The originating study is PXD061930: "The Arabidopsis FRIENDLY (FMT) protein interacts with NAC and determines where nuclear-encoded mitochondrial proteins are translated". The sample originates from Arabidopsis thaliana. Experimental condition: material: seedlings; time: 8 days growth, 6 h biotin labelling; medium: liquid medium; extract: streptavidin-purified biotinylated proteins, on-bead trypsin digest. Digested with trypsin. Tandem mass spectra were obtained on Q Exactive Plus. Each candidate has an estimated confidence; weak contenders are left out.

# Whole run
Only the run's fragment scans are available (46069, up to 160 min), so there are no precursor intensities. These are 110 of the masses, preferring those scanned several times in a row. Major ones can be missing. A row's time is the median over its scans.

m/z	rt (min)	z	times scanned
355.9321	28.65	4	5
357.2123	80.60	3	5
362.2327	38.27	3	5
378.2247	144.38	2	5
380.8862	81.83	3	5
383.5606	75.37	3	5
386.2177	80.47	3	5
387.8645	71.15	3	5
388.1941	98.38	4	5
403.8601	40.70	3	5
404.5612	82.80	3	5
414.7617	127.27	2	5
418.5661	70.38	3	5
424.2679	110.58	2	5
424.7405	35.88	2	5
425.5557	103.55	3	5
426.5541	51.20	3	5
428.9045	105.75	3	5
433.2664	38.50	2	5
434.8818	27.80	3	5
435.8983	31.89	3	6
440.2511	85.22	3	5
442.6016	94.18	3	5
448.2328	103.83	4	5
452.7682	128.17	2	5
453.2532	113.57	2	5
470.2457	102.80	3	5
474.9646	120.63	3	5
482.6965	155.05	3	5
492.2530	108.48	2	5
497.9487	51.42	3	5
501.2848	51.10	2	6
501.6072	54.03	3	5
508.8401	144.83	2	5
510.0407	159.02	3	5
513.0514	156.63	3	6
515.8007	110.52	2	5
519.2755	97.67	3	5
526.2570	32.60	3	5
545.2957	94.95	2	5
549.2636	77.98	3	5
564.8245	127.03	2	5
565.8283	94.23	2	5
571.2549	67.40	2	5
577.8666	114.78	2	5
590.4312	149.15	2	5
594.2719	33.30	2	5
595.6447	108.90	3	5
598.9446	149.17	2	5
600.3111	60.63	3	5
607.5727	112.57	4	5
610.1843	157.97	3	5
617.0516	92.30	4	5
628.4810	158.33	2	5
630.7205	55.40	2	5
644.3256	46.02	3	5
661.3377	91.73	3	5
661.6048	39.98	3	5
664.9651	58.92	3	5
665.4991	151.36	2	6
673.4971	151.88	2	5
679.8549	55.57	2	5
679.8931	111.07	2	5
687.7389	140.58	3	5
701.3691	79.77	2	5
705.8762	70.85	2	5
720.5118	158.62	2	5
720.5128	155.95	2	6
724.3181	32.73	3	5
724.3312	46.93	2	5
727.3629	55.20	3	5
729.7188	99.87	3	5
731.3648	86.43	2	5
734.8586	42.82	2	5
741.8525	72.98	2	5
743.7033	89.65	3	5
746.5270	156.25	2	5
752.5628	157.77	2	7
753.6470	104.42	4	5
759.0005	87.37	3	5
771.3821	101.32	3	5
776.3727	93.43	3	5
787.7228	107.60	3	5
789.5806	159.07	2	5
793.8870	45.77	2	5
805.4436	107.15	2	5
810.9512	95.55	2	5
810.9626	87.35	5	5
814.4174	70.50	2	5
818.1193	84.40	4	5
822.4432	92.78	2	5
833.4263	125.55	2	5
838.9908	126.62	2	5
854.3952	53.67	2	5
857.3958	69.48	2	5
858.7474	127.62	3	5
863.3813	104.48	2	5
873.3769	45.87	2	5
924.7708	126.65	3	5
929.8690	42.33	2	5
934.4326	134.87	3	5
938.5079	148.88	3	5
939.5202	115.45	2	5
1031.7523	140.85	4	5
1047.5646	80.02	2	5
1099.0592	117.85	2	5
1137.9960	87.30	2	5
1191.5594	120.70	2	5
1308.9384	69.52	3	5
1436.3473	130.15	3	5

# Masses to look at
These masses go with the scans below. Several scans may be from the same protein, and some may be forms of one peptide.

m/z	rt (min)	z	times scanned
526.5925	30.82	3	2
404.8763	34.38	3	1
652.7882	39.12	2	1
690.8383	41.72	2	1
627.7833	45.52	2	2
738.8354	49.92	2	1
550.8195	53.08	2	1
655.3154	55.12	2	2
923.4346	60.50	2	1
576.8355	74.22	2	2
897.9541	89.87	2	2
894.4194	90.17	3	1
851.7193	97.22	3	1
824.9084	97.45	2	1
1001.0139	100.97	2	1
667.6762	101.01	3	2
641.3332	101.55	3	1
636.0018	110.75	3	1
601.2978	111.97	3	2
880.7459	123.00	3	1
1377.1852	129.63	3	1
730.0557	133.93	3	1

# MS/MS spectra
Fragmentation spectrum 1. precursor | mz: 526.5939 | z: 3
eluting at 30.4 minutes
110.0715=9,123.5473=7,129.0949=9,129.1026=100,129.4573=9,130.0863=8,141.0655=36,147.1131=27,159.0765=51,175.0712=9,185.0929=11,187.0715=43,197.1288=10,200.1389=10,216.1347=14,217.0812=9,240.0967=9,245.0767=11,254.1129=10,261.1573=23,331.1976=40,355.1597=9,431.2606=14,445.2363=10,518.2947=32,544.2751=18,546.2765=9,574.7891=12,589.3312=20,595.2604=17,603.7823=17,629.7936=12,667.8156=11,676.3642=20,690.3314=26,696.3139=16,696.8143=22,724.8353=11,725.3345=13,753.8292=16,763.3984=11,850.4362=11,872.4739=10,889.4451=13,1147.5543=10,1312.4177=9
Call: SKEQAPSSSSASGLNK, fairly confident
Protein: Uncharacterized protein (C24_LOCUS16421, A0A5S9XMU9)
Matched peaks: 147.1131 y1+ | 261.1573 y2+ | 431.2606 y4+ | 518.2947 y5+ | 589.3312 y6+ | 676.3642 y7+ | 763.3984 y8+ | 850.4362 y9+ | 216.1347 b2+ | 544.2751 b5+ | 129.1026 y1-H2O+ | 130.0863 y1-NH3+

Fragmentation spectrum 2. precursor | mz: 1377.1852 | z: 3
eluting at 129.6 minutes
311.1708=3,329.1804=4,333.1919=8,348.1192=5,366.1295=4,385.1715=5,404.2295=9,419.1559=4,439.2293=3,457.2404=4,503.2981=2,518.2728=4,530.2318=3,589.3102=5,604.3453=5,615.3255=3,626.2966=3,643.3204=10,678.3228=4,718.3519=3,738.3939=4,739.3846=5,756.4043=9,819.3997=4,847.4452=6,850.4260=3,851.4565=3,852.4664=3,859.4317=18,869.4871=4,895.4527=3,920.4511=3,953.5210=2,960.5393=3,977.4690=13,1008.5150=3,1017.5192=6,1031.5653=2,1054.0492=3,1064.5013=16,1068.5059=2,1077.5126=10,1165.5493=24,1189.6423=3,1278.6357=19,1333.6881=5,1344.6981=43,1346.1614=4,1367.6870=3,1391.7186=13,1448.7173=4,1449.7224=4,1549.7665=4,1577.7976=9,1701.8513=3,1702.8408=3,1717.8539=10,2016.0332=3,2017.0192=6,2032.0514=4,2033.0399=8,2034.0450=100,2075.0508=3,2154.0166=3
Call: unassigned

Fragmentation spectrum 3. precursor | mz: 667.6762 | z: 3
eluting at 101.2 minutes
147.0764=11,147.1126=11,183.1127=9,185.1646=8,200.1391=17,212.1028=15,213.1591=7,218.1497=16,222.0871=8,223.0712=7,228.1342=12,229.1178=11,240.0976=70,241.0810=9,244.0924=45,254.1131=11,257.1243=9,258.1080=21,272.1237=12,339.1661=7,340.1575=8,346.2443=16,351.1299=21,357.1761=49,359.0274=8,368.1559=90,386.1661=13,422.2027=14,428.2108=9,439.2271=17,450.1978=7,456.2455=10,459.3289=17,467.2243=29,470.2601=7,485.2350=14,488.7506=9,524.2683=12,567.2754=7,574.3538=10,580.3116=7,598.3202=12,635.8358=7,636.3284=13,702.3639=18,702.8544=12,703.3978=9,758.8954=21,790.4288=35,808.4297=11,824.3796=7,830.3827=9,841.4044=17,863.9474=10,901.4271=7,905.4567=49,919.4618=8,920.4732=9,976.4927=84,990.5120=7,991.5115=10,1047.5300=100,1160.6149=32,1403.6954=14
Call: EQQVIDQLAADSEDLKAK, confident
Protein: Protein REDUCED CHLOROPLAST COVERAGE 1 (REC1, F4HS99)
Matched peaks: 147.1126 y1+ | 218.1497 y2+ | 346.2443 y3+ | 459.3289 y4+ | 574.3538 y5+ | 703.3978 y6+ | 790.4288 y7+ | 905.4567 y8+ | 976.4927 y9+ | 488.7506 y9++ | 1047.5300 y10+ | 524.2683 y10++ | 1160.6149 y11+ | 1403.6954 y13+ | 758.8954 y14++ | 808.4297 y15++ | 258.1080 b2+ | 386.1661 b3+ | 485.2350 b4+ | 598.3202 b5+ | 841.4044 b7+ | 200.1391 y2-H2O+ | 635.8358 y12-H2O++ | 636.3284 y12-NH3++ | 863.9474 y16-NH3++ | 240.0976 b2-H2O+ | 241.0810 b2-NH3+ | 368.1559 b3-H2O+ | 467.2243 b4-H2O+ | 580.3116 b5-H2O+ | 824.3796 b7-NH3+ | 185.1646 int VI-CO | 213.1591 int VI | 228.1342 int QV | 229.1178 int ID | 244.0924 int DQ | 257.1243 int QQ | 357.1761 int IDQ | 428.2108 int DQLA | 456.2455 int QVID | 470.2601 int IDQL

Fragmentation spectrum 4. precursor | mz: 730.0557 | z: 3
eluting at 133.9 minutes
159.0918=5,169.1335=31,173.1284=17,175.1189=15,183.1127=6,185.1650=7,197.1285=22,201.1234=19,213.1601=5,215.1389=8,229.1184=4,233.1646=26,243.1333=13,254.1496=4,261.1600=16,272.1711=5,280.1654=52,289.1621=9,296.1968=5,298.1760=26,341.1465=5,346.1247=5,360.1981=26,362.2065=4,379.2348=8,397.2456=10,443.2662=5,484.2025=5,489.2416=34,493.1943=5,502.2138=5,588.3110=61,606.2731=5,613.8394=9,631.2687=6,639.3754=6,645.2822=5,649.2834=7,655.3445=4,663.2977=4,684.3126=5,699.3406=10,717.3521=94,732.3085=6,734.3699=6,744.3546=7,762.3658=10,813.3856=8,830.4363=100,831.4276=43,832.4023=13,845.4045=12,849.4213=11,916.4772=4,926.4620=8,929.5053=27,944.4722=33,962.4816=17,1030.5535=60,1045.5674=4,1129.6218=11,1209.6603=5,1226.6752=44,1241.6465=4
Call: none found

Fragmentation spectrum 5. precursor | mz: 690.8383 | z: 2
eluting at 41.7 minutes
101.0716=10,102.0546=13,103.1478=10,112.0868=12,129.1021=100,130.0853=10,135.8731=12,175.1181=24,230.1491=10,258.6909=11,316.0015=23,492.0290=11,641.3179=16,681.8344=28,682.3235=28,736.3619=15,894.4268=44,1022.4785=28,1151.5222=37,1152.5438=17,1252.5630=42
Call: KTEQGTSMELTR, fairly confident
Protein: Protein REDUCED CHLOROPLAST COVERAGE 1 (REC1, F4HS99)
Matched peaks: 175.1181 y1+ | 736.3619 y6+ | 894.4268 y8+ | 1022.4785 y9+ | 1151.5222 y10+ | 1252.5630 y11+ | 230.1491 b2+ | 681.8344 precursor-H2O++ | 682.3235 precursor-NH3++ | 102.0546 immonium E | 112.0868 immonium R-NH3

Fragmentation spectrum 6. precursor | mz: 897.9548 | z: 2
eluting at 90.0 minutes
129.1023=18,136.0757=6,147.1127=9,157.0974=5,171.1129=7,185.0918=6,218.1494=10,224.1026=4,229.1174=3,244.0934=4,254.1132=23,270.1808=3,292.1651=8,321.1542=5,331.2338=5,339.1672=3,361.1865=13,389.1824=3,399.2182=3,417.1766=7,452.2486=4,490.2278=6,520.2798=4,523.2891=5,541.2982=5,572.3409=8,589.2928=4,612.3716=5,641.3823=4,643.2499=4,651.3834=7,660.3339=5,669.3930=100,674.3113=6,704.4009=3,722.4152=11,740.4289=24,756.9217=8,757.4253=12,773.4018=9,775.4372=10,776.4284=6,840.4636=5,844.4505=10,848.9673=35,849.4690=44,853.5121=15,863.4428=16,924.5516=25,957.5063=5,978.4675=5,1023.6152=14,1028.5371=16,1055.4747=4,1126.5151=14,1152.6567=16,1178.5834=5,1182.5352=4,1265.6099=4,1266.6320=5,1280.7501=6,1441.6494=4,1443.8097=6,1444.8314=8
Call: SPS(ph)YKEVALAPPGSIAK, confident
Protein: Protein REDUCED CHLOROPLAST COVERAGE 1 (REC1, F4HS99)
Matched peaks: 147.1127 y1+ | 218.1494 y2+ | 331.2338 y3+ | 572.3409 y6+ | 669.3930 y7+ | 740.4289 y8+ | 853.5121 y9+ | 924.5516 y10+ | 1023.6152 y11+ | 1152.6567 y12+ | 1280.7501 y13+ | 1443.8097 y14+ | 722.4152 y14++ | 185.0918 b2+ | 643.2499 b5+ | 1055.4747 b9+ | 1126.5151 b10+ | 129.1023 y1-H2O+ | 651.3834 y7-H2O+ | 756.9217 y15-H3PO4++ | 254.1132 b3-H3PO4+ | 417.1766 b4-H3PO4+ | 674.3113 b6-H3PO4+ | 957.5063 b9-H3PO4+ | 1028.5371 b10-H3PO4+ | 157.0974 a2+ | 848.9673 precursor-H3PO4++ | 171.1129 int VA | 229.1174 int EV | 292.1651 int YK | 339.1672 int PPGS | 452.2486 int PPGSI | 520.2798 int YKEV | 523.2891 int PPGSIA | 136.0757 immonium Y | 757.4253 y15-H3PO4++ isotope | 849.4690 precursor-H3PO4++ isotope

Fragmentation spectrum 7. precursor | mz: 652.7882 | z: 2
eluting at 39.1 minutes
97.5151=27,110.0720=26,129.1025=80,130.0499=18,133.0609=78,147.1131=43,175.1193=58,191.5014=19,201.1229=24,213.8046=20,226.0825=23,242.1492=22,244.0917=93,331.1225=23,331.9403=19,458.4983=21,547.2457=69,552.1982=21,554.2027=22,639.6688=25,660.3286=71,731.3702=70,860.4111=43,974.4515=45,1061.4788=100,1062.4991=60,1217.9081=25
Call: DQSNEAIEQDR, confident
Protein: Uncharacterized protein (C24_LOCUS16421, A0A5S9XMU9)
Matched peaks: 175.1193 y1+ | 547.2457 y4+ | 660.3286 y5+ | 731.3702 y6+ | 860.4111 y7+ | 974.4515 y8+ | 1061.4788 y9+ | 244.0917 b2+ | 331.1225 b3+ | 226.0825 b2-H2O+

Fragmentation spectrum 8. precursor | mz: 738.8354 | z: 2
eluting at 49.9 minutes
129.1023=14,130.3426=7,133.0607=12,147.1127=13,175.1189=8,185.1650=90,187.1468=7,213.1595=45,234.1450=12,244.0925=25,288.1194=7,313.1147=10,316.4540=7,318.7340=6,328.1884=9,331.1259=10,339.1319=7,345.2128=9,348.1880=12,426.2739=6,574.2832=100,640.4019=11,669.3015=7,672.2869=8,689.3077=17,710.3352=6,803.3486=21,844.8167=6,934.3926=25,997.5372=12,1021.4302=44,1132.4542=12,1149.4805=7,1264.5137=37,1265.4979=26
Call: LVDQSMNDPENSK, confident
Protein: Kinesin-like protein KIN-7M, chloroplastic (KIN7M, Q9SJU0)
Matched peaks: 147.1127 y1+ | 234.1450 y2+ | 348.1880 y3+ | 574.2832 y5+ | 689.3077 y6+ | 803.3486 y7+ | 934.3926 y8+ | 1021.4302 y9+ | 1149.4805 y10+ | 1264.5137 y11+ | 213.1595 b2+ | 328.1884 b3+ | 129.1023 y1-H2O+ | 672.2869 y6-NH3+ | 1132.4542 y10-NH3+ | 185.1650 a2+ | 244.0925 int DQ | 313.1147 int DQS-H2O | 331.1259 int DQS

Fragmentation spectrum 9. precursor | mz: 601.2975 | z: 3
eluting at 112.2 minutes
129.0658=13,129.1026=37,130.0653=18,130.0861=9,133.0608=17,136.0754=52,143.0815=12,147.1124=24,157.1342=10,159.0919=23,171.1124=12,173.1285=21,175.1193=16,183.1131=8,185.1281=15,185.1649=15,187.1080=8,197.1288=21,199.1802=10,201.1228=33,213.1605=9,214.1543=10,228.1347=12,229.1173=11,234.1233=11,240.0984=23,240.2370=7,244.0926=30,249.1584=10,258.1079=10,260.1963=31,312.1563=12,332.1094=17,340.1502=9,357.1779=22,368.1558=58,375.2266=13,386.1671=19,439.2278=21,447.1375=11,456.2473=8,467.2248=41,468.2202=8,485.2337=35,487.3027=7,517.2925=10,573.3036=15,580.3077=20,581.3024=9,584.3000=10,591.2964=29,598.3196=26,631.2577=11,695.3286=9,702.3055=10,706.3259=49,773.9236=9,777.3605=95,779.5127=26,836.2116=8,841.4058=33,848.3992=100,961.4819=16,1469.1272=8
Against scan 3, this peptide measures about 199.14 Da lighter. Shared peaks include that scan's b2+, b3+, b4+, b5+, b7+ and y1+. Shifted by that mass: scan 3's y4+ to 260.1963 (y2+ here), y5+ to 375.2266 (y3+ here), y7+ to 591.2964 (y5+ here), y8+ to 706.3259 (y6+ here), y9+ to 777.3605 (y7+ here).
Call: EQQVIDQLAADSEDLK, confident
Protein: Protein REDUCED CHLOROPLAST COVERAGE 1 (REC1, F4HS99)
Matched peaks: 147.1124 y1+ | 260.1963 y2+ | 375.2266 y3+ | 591.2964 y5+ | 706.3259 y6+ | 777.3605 y7+ | 848.3992 y8+ | 961.4819 y9+ | 258.1079 b2+ | 386.1671 b3+ | 485.2337 b4+ | 598.3196 b5+ | 841.4058 b7+ | 129.1026 y1-H2O+ | 130.0861 y1-NH3+ | 240.0984 b2-H2O+ | 368.1558 b3-H2O+ | 467.2248 b4-H2O+ | 580.3077 b5-H2O+ | 695.3286 b6-H2O+ | 143.0815 int AA | 157.1342 int LA-CO | 185.1281 int LA | 185.1649 int VI-CO | 201.1228 int ID-CO | 213.1605 int VI | 228.1347 int QV | 229.1173 int ID | 244.0926 int DQ | 332.1094 int DSE | 357.1779 int IDQ | 447.1375 int DSED | 456.2473 int QVID

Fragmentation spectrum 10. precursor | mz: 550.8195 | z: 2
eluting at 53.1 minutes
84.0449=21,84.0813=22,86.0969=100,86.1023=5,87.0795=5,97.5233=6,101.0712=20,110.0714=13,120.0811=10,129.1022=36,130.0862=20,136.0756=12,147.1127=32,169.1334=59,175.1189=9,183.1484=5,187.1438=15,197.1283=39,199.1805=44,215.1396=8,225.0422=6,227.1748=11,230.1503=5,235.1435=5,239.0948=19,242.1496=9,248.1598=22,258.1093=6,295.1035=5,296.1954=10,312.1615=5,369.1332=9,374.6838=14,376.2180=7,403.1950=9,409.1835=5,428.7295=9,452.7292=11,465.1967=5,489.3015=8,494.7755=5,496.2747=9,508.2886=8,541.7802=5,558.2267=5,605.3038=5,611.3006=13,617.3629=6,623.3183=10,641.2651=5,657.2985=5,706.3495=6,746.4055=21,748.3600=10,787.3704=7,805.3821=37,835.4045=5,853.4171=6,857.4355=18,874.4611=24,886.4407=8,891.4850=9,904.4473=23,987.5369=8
Call: ILQEQLQTK, confident
Protein: Kinesin-like protein KIN-7M, chloroplastic (KIN7M, Q9SJU0)
Matched peaks: 147.1127 y1+ | 248.1598 y2+ | 376.2180 y3+ | 489.3015 y4+ | 617.3629 y5+ | 746.4055 y6+ | 874.4611 y7+ | 987.5369 y8+ | 227.1748 b2+ | 129.1022 y1-H2O+ | 130.0862 y1-NH3+ | 230.1503 y2-H2O+ | 857.4355 y7-NH3+ | 428.7295 y7-H2O++ | 199.1805 a2+ | 84.0449 immonium E-H2O | 84.0813 immonium K-NH3 | 86.0969 immonium L/I | 101.0712 immonium Q

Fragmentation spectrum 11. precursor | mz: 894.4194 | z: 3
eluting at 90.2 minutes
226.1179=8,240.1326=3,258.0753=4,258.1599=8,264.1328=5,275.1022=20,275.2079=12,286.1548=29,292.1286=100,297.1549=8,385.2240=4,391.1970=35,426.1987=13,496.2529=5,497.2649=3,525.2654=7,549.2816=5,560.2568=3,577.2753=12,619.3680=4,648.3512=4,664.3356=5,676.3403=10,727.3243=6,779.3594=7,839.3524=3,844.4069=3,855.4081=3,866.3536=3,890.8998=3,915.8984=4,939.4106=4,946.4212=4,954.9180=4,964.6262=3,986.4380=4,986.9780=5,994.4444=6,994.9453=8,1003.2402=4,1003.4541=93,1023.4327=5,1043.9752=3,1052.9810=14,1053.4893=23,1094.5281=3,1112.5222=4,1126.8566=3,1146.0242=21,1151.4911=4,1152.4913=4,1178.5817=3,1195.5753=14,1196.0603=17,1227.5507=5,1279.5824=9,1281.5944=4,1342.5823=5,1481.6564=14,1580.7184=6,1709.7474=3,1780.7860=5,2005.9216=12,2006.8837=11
Call: YQVWVPQAEVSDKQEDDEMEKK, confident
Protein: Protein REDUCED CHLOROPLAST COVERAGE 1 (REC1, F4HS99)
Matched peaks: 275.2079 y2+ | 664.3356 y5+ | 779.3594 y6+ | 1023.4327 y8+ | 1151.4911 y9+ | 1279.5824 y10+ | 1481.6564 y12+ | 1580.7184 y13+ | 1709.7474 y14+ | 1780.7860 y15+ | 890.8998 y15++ | 954.9180 y16++ | 2005.9216 y17+ | 1003.4541 y17++ | 1052.9810 y18++ | 1146.0242 y19++ | 1195.5753 y20++ | 292.1286 b2+ | 391.1970 b3+ | 577.2753 b4+ | 676.3403 b5+ | 946.4212 y16-NH3++ | 994.4444 y17-H2O++ | 994.9453 y17-NH3++ | 1043.9752 y18-H2O++ | 275.1022 b2-NH3+ | 560.2568 b4-NH3+ | 264.1328 a2+ | 549.2816 a4+ | 648.3512 a5+ | 226.1179 int PQ | 258.1599 int VW-CO | 286.1548 int VW | 297.1549 int PQA | 385.2240 int VWV | 426.1987 int PQAE | 525.2654 int PQAEV | 1053.4893 y18++ isotope | 1152.4913 y9+ isotope

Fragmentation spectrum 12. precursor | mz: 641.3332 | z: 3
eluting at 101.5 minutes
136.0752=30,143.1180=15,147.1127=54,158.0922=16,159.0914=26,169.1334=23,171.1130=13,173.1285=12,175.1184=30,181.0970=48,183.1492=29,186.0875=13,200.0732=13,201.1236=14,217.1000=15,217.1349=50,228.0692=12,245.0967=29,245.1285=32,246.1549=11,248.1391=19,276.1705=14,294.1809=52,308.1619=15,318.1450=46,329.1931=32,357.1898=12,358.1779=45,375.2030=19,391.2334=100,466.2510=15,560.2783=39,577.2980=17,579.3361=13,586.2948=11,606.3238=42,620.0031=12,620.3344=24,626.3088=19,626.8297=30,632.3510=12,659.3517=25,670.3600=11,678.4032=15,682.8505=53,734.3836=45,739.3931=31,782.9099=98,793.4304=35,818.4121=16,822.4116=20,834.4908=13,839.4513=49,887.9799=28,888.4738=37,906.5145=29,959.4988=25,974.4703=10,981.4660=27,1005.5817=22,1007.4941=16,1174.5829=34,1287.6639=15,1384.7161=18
Call: M(ox)PISLLNRPYDSQPFK, confident
Protein: Protein REDUCED CHLOROPLAST COVERAGE 1 (REC1, F4HS99)
Matched peaks: 147.1127 y1+ | 294.1809 y2+ | 391.2334 y3+ | 606.3238 y5+ | 981.4660 y8+ | 626.3088 y10++ | 682.8505 y11++ | 739.3931 y12++ | 782.9099 y13++ | 839.4513 y14++ | 887.9799 y15++ | 245.0967 b2+ | 358.1779 b3+ | 276.1705 y2-H2O+ | 560.2783 y9-H2O++ | 181.0970 b2-CH4SO+ | 217.1000 a2+ | 620.0031 precursor-CH4SO+++ | 173.1285 int IS-CO | 201.1236 int IS | 217.1349 int PF-CO | 245.1285 int PF | 136.0752 immonium Y | 620.3344 precursor-CH4SO+++ isotope | 888.4738 y15++ isotope
Likely also present: QFVIDVLHPGR, charge 2, m/z 640.86; its peaks: 175.1184 y1+ | 329.1931 y3+ | 375.2030 b3+ | 466.2510 y4+ | 579.3361 y5+ | 678.4032 y6+ | 793.4304 y7+ | 906.5145 y8+ | 1005.5817 y9+

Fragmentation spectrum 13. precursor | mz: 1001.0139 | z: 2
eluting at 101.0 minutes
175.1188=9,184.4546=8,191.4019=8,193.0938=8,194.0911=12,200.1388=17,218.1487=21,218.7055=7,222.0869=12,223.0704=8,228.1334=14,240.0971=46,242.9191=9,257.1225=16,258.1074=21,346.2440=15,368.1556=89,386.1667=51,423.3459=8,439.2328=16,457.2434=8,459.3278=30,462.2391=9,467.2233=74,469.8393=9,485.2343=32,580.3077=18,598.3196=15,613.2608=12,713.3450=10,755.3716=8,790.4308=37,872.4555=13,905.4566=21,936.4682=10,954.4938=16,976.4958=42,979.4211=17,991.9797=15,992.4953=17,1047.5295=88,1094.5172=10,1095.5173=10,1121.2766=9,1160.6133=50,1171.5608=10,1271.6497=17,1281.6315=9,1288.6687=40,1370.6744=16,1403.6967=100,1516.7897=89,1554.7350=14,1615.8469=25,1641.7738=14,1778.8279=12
Same neutral mass as scan 3, at another charge and at about the same time. Recurring here: that scan's y3+, y4+, y7+, y8+, y9+, y10+, y11+ and y13+.
Call: EQQVIDQLAADSEDLKAK, confident
Protein: Protein REDUCED CHLOROPLAST COVERAGE 1 (REC1, F4HS99)
Matched peaks: 218.1487 y2+ | 346.2440 y3+ | 459.3278 y4+ | 790.4308 y7+ | 905.4566 y8+ | 976.4958 y9+ | 1047.5295 y10+ | 1160.6133 y11+ | 1288.6687 y12+ | 1403.6967 y13+ | 1516.7897 y14+ | 1615.8469 y15+ | 872.4555 y16++ | 258.1074 b2+ | 386.1667 b3+ | 485.2343 b4+ | 598.3196 b5+ | 713.3450 b6+ | 954.4938 b8+ | 200.1388 y2-H2O+ | 1271.6497 y12-NH3+ | 240.0971 b2-H2O+ | 368.1556 b3-H2O+ | 467.2233 b4-H2O+ | 580.3077 b5-H2O+ | 936.4682 b8-H2O+ | 992.4953 precursor-NH3++ | 228.1334 int QV | 257.1225 int QQ

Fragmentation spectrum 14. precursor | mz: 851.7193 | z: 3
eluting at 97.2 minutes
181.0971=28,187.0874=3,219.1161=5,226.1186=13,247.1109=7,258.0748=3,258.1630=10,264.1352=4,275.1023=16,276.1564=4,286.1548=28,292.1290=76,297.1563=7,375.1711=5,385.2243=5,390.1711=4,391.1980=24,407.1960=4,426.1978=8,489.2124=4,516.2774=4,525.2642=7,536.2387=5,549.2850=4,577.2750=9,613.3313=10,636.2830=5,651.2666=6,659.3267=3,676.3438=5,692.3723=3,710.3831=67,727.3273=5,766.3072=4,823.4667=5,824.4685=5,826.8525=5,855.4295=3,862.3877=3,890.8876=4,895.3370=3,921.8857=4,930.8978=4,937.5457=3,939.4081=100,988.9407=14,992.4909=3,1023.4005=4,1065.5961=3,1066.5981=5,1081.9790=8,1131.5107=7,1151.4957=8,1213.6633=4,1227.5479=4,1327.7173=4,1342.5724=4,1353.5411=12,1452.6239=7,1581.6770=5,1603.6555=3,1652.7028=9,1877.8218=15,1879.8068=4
Against scan 11, this peptide measures about 128.10 Da lighter. The peaks in common include scan 11's b2+, b3+, b4+ and b5+. Moved by the same mass: scan 11's y5+ to 536.2387 (y4+ here), y6+ to 651.2666 (y5+ here), y8+ to 895.3370 (y7+ here), y9+ to 1023.4005 (y8+ here), y10+ to 1151.4957 (y9+ here).
Call: YQVWVPQAEVSDKQEDDEMEK, confident
Protein: Protein REDUCED CHLOROPLAST COVERAGE 1 (REC1, F4HS99)
Matched peaks: 276.1564 y2+ | 407.1960 y3+ | 536.2387 y4+ | 651.2666 y5+ | 766.3072 y6+ | 895.3370 y7+ | 1023.4005 y8+ | 1151.4957 y9+ | 1353.5411 y11+ | 1452.6239 y12+ | 1581.6770 y13+ | 1652.7028 y14+ | 826.8525 y14++ | 890.8876 y15++ | 1877.8218 y16+ | 939.4081 y16++ | 988.9407 y17++ | 1081.9790 y18++ | 1131.5107 y19++ | 292.1290 b2+ | 391.1980 b3+ | 577.2750 b4+ | 676.3438 b5+ | 390.1711 y3-NH3+ | 930.8978 y16-NH3++ | 275.1023 b2-NH3+ | 659.3267 b5-NH3+ | 264.1352 a2+ | 549.2850 a4+ | 226.1186 int PQ | 258.1630 int VW-CO | 286.1548 int VW | 297.1563 int PQA | 385.2243 int VWV | 426.1978 int PQAE | 525.2642 int PQAEV
Likely also present: M(ox)VQNFELLPPPGQSK, charge 2, m/z 850.94; its peaks: 247.1109 b2+ | 375.1711 b3+ | 489.2124 b4+ | 516.2774 y5+ | 613.3313 y6+ | 636.2830 b5+ | 710.3831 y7+ | 823.4667 y8+ | 1065.5961 y10+

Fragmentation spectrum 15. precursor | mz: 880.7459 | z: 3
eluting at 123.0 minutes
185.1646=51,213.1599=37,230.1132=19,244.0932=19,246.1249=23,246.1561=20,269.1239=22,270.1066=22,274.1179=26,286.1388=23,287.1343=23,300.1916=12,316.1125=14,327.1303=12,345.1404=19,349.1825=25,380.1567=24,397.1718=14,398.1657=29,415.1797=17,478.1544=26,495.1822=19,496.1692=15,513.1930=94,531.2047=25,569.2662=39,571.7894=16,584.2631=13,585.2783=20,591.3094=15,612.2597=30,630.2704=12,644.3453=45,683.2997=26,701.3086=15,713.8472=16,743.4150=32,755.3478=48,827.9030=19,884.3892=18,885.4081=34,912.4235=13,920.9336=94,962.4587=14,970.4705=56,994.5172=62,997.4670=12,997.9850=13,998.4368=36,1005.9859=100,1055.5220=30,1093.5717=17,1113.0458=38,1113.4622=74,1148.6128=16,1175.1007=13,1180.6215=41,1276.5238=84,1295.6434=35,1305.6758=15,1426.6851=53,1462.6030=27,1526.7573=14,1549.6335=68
Call: EGTQDVAVADEVMDSVNHVNNAVAR, confident
Protein: Protein REDUCED CHLOROPLAST COVERAGE 1 (REC1, F4HS99)
Matched peaks: 246.1561 y2+ | 644.3453 y6+ | 743.4150 y7+ | 994.5172 y9+ | 1180.6215 y11+ | 1295.6434 y12+ | 1426.6851 y13+ | 713.8472 y13++ | 827.9030 y15++ | 885.4081 y16++ | 920.9336 y17++ | 970.4705 y18++ | 1005.9859 y19++ | 1055.5220 y20++ | 531.2047 b5+ | 630.2704 b6+ | 701.3086 b7+ | 912.4235 y17-NH3++ | 997.4670 y19-NH3++ | 270.1066 b3-H2O+ | 398.1657 b4-H2O+ | 513.1930 b5-H2O+ | 612.2597 b6-H2O+ | 683.2997 b7-H2O+ | 230.1132 int TQ | 244.0932 int QD | 269.1239 int GTQ-H2O | 286.1388 int DVA | 287.1343 int GTQ | 316.1125 int ADE | 327.1303 int TQD-H2O | 345.1404 int TQD | 415.1797 int VADE

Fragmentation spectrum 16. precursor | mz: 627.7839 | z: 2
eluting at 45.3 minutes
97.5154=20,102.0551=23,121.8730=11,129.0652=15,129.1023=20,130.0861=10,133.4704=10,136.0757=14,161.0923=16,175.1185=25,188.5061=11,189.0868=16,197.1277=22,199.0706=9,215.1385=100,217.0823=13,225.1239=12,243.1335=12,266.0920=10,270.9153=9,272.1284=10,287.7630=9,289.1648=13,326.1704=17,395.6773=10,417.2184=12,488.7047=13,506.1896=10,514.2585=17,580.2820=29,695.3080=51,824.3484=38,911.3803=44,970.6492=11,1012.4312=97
Call: EITSEDYQNR, confident
Protein: Outer envelope protein 64, chloroplastic (OEP64, Q9LVH5)
Matched peaks: 175.1185 y1+ | 417.2184 y3+ | 580.2820 y4+ | 695.3080 y5+ | 824.3484 y6+ | 911.3803 y7+ | 1012.4312 y8+ | 243.1335 b2+ | 225.1239 b2-H2O+ | 326.1704 b3-H2O+ | 102.0551 a1+ | 215.1385 a2+ | 161.0923 int TS-CO | 189.0868 int TS | 199.0706 int SE-H2O | 217.0823 int SE | 136.0757 immonium Y

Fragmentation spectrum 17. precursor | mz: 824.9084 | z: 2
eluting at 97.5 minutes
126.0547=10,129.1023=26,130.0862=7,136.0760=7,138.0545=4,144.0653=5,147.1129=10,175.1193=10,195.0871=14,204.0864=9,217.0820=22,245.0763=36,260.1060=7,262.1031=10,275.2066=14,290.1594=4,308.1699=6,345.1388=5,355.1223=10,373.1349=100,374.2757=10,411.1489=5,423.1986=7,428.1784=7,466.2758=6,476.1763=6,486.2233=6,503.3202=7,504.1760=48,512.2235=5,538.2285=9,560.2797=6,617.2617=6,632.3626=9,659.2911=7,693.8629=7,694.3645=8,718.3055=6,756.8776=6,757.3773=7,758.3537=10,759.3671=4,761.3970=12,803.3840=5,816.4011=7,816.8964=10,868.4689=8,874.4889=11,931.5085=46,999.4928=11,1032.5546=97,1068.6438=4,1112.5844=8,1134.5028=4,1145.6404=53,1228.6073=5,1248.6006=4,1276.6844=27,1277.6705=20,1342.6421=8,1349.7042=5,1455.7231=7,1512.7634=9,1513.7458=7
Call: DEQMITGLEEEVKK, confident
Protein: Protein REDUCED CHLOROPLAST COVERAGE 1 (REC1, F4HS99)
Matched peaks: 147.1129 y1+ | 275.2066 y2+ | 374.2757 y3+ | 503.3202 y4+ | 632.3626 y5+ | 761.3970 y6+ | 874.4889 y7+ | 931.5085 y8+ | 1032.5546 y9+ | 1145.6404 y10+ | 1276.6844 y11+ | 245.0763 b2+ | 373.1349 b3+ | 504.1760 b4+ | 617.2617 b5+ | 718.3055 b6+ | 129.1023 y1-H2O+ | 130.0862 y1-NH3+ | 693.8629 y12-H2O++ | 694.3645 y12-NH3++ | 355.1223 b3-H2O+ | 217.0820 a2+ | 345.1388 a3+ | 816.4011 precursor-NH3++ | 260.1060 int QM | 816.8964 precursor-NH3++ isotope

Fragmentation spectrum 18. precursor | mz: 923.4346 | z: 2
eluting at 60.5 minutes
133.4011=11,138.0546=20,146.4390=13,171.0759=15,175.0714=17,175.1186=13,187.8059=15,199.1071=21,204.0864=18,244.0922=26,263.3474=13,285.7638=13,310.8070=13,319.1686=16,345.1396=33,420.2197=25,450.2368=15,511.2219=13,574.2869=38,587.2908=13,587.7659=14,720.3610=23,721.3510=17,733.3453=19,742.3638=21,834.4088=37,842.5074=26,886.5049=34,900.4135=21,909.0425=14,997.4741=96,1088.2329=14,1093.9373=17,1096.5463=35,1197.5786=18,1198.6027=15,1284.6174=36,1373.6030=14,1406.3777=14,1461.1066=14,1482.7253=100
Call: SSSTPTSTVYNSGGVTGSR via the M+1 peak, confident
Protein: Kinesin-like protein KIN-7M, chloroplastic (KIN7M, Q9SJU0)
Matched peaks: 175.1186 y1+ | 319.1686 y3+ | 420.2197 y4+ | 720.3610 y8+ | 834.4088 y9+ | 997.4741 y10+ | 1096.5463 y11+ | 1197.5786 y12+ | 1284.6174 y13+ | 1482.7253 y15+ | 175.0714 b2+ | 733.3453 y15-NH3++ | 244.0922 b3-H2O+ | 345.1396 b4-H2O+ | 199.1071 int TP

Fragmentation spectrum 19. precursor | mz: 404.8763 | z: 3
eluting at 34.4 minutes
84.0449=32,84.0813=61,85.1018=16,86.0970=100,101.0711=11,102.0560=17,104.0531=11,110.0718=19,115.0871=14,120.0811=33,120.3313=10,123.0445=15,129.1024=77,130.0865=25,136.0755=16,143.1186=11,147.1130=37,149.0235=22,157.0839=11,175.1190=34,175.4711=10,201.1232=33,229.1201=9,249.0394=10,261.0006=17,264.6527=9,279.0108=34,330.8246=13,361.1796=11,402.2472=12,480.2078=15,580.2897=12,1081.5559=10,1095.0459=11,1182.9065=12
Call: no reliable match

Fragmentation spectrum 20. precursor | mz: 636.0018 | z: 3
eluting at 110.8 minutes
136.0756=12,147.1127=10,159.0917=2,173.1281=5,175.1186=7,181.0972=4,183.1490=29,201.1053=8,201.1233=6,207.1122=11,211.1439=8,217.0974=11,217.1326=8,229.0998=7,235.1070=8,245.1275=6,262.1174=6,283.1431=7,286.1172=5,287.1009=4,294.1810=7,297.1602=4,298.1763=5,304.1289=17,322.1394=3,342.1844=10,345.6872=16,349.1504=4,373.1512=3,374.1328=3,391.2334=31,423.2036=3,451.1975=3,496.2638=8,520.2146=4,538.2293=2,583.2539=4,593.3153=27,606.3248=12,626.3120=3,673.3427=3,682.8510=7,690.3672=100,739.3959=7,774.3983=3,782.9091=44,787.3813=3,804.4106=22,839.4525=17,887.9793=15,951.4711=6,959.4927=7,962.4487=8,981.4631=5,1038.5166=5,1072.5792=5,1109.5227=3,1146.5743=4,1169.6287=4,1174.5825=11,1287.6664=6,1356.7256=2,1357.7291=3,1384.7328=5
Against scan 12, this peptide measures about 15.99 Da lighter. Shared peaks include that scan's y5+, y8+, y10++, y11++, y12++, y13++, y14++ and y15++. Moved by the same mass: that scan's b2+ to 229.0998, b3+ to 342.1844.
Call: MPISLLNRPYDSQPFK, confident
Protein: Protein REDUCED CHLOROPLAST COVERAGE 1 (REC1, F4HS99)
Matched peaks: 147.1127 y1+ | 294.1810 y2+ | 391.2334 y3+ | 606.3248 y5+ | 981.4631 y8+ | 626.3120 y10++ | 682.8510 y11++ | 739.3959 y12++ | 782.9091 y13++ | 839.4525 y14++ | 887.9793 y15++ | 229.0998 b2+ | 342.1844 b3+ | 774.3983 y13-NH3++ | 201.1053 a2+ | 298.1763 int PIS | 136.0756 immonium Y

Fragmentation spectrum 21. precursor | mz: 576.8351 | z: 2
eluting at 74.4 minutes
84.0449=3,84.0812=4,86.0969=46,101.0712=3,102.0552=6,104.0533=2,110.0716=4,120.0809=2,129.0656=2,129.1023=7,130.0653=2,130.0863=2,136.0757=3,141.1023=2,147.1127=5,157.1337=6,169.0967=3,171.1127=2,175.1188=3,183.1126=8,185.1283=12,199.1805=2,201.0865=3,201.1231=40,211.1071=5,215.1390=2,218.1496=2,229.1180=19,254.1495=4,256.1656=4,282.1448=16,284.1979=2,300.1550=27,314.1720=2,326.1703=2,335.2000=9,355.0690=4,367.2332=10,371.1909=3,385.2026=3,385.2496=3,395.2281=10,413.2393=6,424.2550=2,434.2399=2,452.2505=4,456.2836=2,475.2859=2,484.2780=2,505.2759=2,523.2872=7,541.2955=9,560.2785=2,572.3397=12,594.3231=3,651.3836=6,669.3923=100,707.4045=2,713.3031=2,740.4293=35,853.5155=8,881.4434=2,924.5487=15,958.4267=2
Compared with scan 6, this peptide measures about 642.24 Da lighter. Recurring here: scan 6's y1+, y2+, y6+, y7+, y8+, y9+ and y10+. Moved by the same mass: scan 6's b9+ to 413.2393 (b4+ here), b10+ to 484.2780 (b5+ here).
Call: EVALAPPGSIAK, confident
Protein: Protein REDUCED CHLOROPLAST COVERAGE 1 (REC1, F4HS99)
Matched peaks: 147.1127 y1+ | 218.1496 y2+ | 475.2859 y5+ | 572.3397 y6+ | 669.3923 y7+ | 335.2000 y7++ | 740.4293 y8+ | 853.5155 y9+ | 924.5487 y10+ | 229.1180 b2+ | 300.1550 b3+ | 413.2393 b4+ | 484.2780 b5+ | 129.1023 y1-H2O+ | 130.0863 y1-NH3+ | 651.3836 y7-H2O+ | 211.1071 b2-H2O+ | 282.1448 b3-H2O+ | 395.2281 b4-H2O+ | 102.0552 a1+ | 201.1231 a2+ | 456.2836 a5+ | 141.1023 int AP-CO | 157.1337 int AL-CO | 169.0967 int AP | 171.1127 int VA | 185.1283 int AL | 256.1656 int ALA | 284.1979 int VAL | 452.2505 int PPGSI | 523.2872 int PPGSIA | 84.0449 immonium E-H2O | 84.0812 immonium K-NH3 | 86.0969 immonium L/I

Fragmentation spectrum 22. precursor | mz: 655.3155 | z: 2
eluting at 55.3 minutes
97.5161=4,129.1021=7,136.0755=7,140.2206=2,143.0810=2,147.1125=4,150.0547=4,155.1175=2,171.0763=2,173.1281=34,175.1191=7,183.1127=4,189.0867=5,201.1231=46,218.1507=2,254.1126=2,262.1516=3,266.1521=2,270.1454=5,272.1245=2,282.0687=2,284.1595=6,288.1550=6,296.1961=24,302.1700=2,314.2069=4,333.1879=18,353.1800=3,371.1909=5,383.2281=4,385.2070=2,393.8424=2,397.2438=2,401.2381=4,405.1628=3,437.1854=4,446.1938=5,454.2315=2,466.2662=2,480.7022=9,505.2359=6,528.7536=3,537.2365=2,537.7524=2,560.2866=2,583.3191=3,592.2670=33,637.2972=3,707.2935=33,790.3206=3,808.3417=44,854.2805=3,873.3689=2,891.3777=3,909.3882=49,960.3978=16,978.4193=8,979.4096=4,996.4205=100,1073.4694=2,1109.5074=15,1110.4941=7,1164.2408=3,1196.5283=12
Call: LSISTTDSGDASR, confident
Protein: Protein REDUCED CHLOROPLAST COVERAGE 1 (REC1, F4HS99)
Matched peaks: 175.1191 y1+ | 262.1516 y2+ | 333.1879 y3+ | 505.2359 y5+ | 592.2670 y6+ | 707.2935 y7+ | 808.3417 y8+ | 909.3882 y9+ | 996.4205 y10+ | 1109.5074 y11+ | 1196.5283 y12+ | 201.1231 b2+ | 314.2069 b3+ | 401.2381 b4+ | 891.3777 y9-H2O+ | 446.1938 y9-H2O++ | 978.4193 y10-H2O+ | 183.1127 b2-H2O+ | 296.1961 b3-H2O+ | 383.2281 b4-H2O+ | 173.1281 a2+ | 171.0763 int ST-H2O | 189.0867 int ST | 270.1454 int SIS-H2O | 284.1595 int IST-H2O | 288.1550 int SIS | 302.1700 int IST | 405.1628 int STTD

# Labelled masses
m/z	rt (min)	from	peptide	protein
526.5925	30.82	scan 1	SKEQAPSSSSASGLNK	Uncharacterized protein (A0A5S9XMU9)
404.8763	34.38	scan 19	unlabelled	-
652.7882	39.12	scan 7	DQSNEAIEQDR	Uncharacterized protein (A0A5S9XMU9)
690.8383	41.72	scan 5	KTEQGTSMELTR	REC1
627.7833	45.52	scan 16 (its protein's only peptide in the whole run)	EITSEDYQNR	OEP64 (rests on one peptide)
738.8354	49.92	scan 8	LVDQSMNDPENSK	KIN7M
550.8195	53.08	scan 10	ILQEQLQTK	KIN7M
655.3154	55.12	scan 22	LSISTTDSGDASR	REC1
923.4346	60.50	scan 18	SSSTPTSTVYNSGGVTGSR via the M+1 peak	KIN7M
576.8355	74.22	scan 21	EVALAPPGSIAK	REC1
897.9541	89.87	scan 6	SPS(ph)YKEVALAPPGSIAK	REC1
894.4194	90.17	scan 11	YQVWVPQAEVSDKQEDDEMEKK	REC1
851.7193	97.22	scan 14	YQVWVPQAEVSDKQEDDEMEK	REC1
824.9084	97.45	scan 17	DEQMITGLEEEVKK	REC1
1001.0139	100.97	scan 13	EQQVIDQLAADSEDLKAK	REC1
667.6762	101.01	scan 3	EQQVIDQLAADSEDLKAK	REC1
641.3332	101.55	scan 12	M(ox)PISLLNRPYDSQPFK	REC1
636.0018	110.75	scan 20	MPISLLNRPYDSQPFK	REC1
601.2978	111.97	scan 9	EQQVIDQLAADSEDLK	REC1
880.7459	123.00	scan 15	EGTQDVAVADEVMDSVNHVNNAVAR	REC1
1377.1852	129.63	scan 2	unlabelled	-
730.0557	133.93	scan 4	unlabelled	-

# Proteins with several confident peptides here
- Scans 1 and 7: 2 peptides of Uncharacterized protein (C24_LOCUS16421, A0A5S9XMU9). These scans cover residues 185-195 and 220-235 of its 790 residues.
- Scans 3, 5, 6, 9, 11, 12, 13, 14, 15, 17, 20, 21 and 22: 11 peptides of Protein REDUCED CHLOROPLAST COVERAGE 1 (REC1, F4HS99). These scans cover residues 1397-1460, 1527-1557, 1708-1732 and 1765-1780 of its 1797 residues.
- Scans 8, 10 and 18: 3 peptides of Kinesin-like protein KIN-7M, chloroplastic (KIN7M, Q9SJU0). These scans cover residues 42-60, 613-625 and 692-700 of its 1058 residues.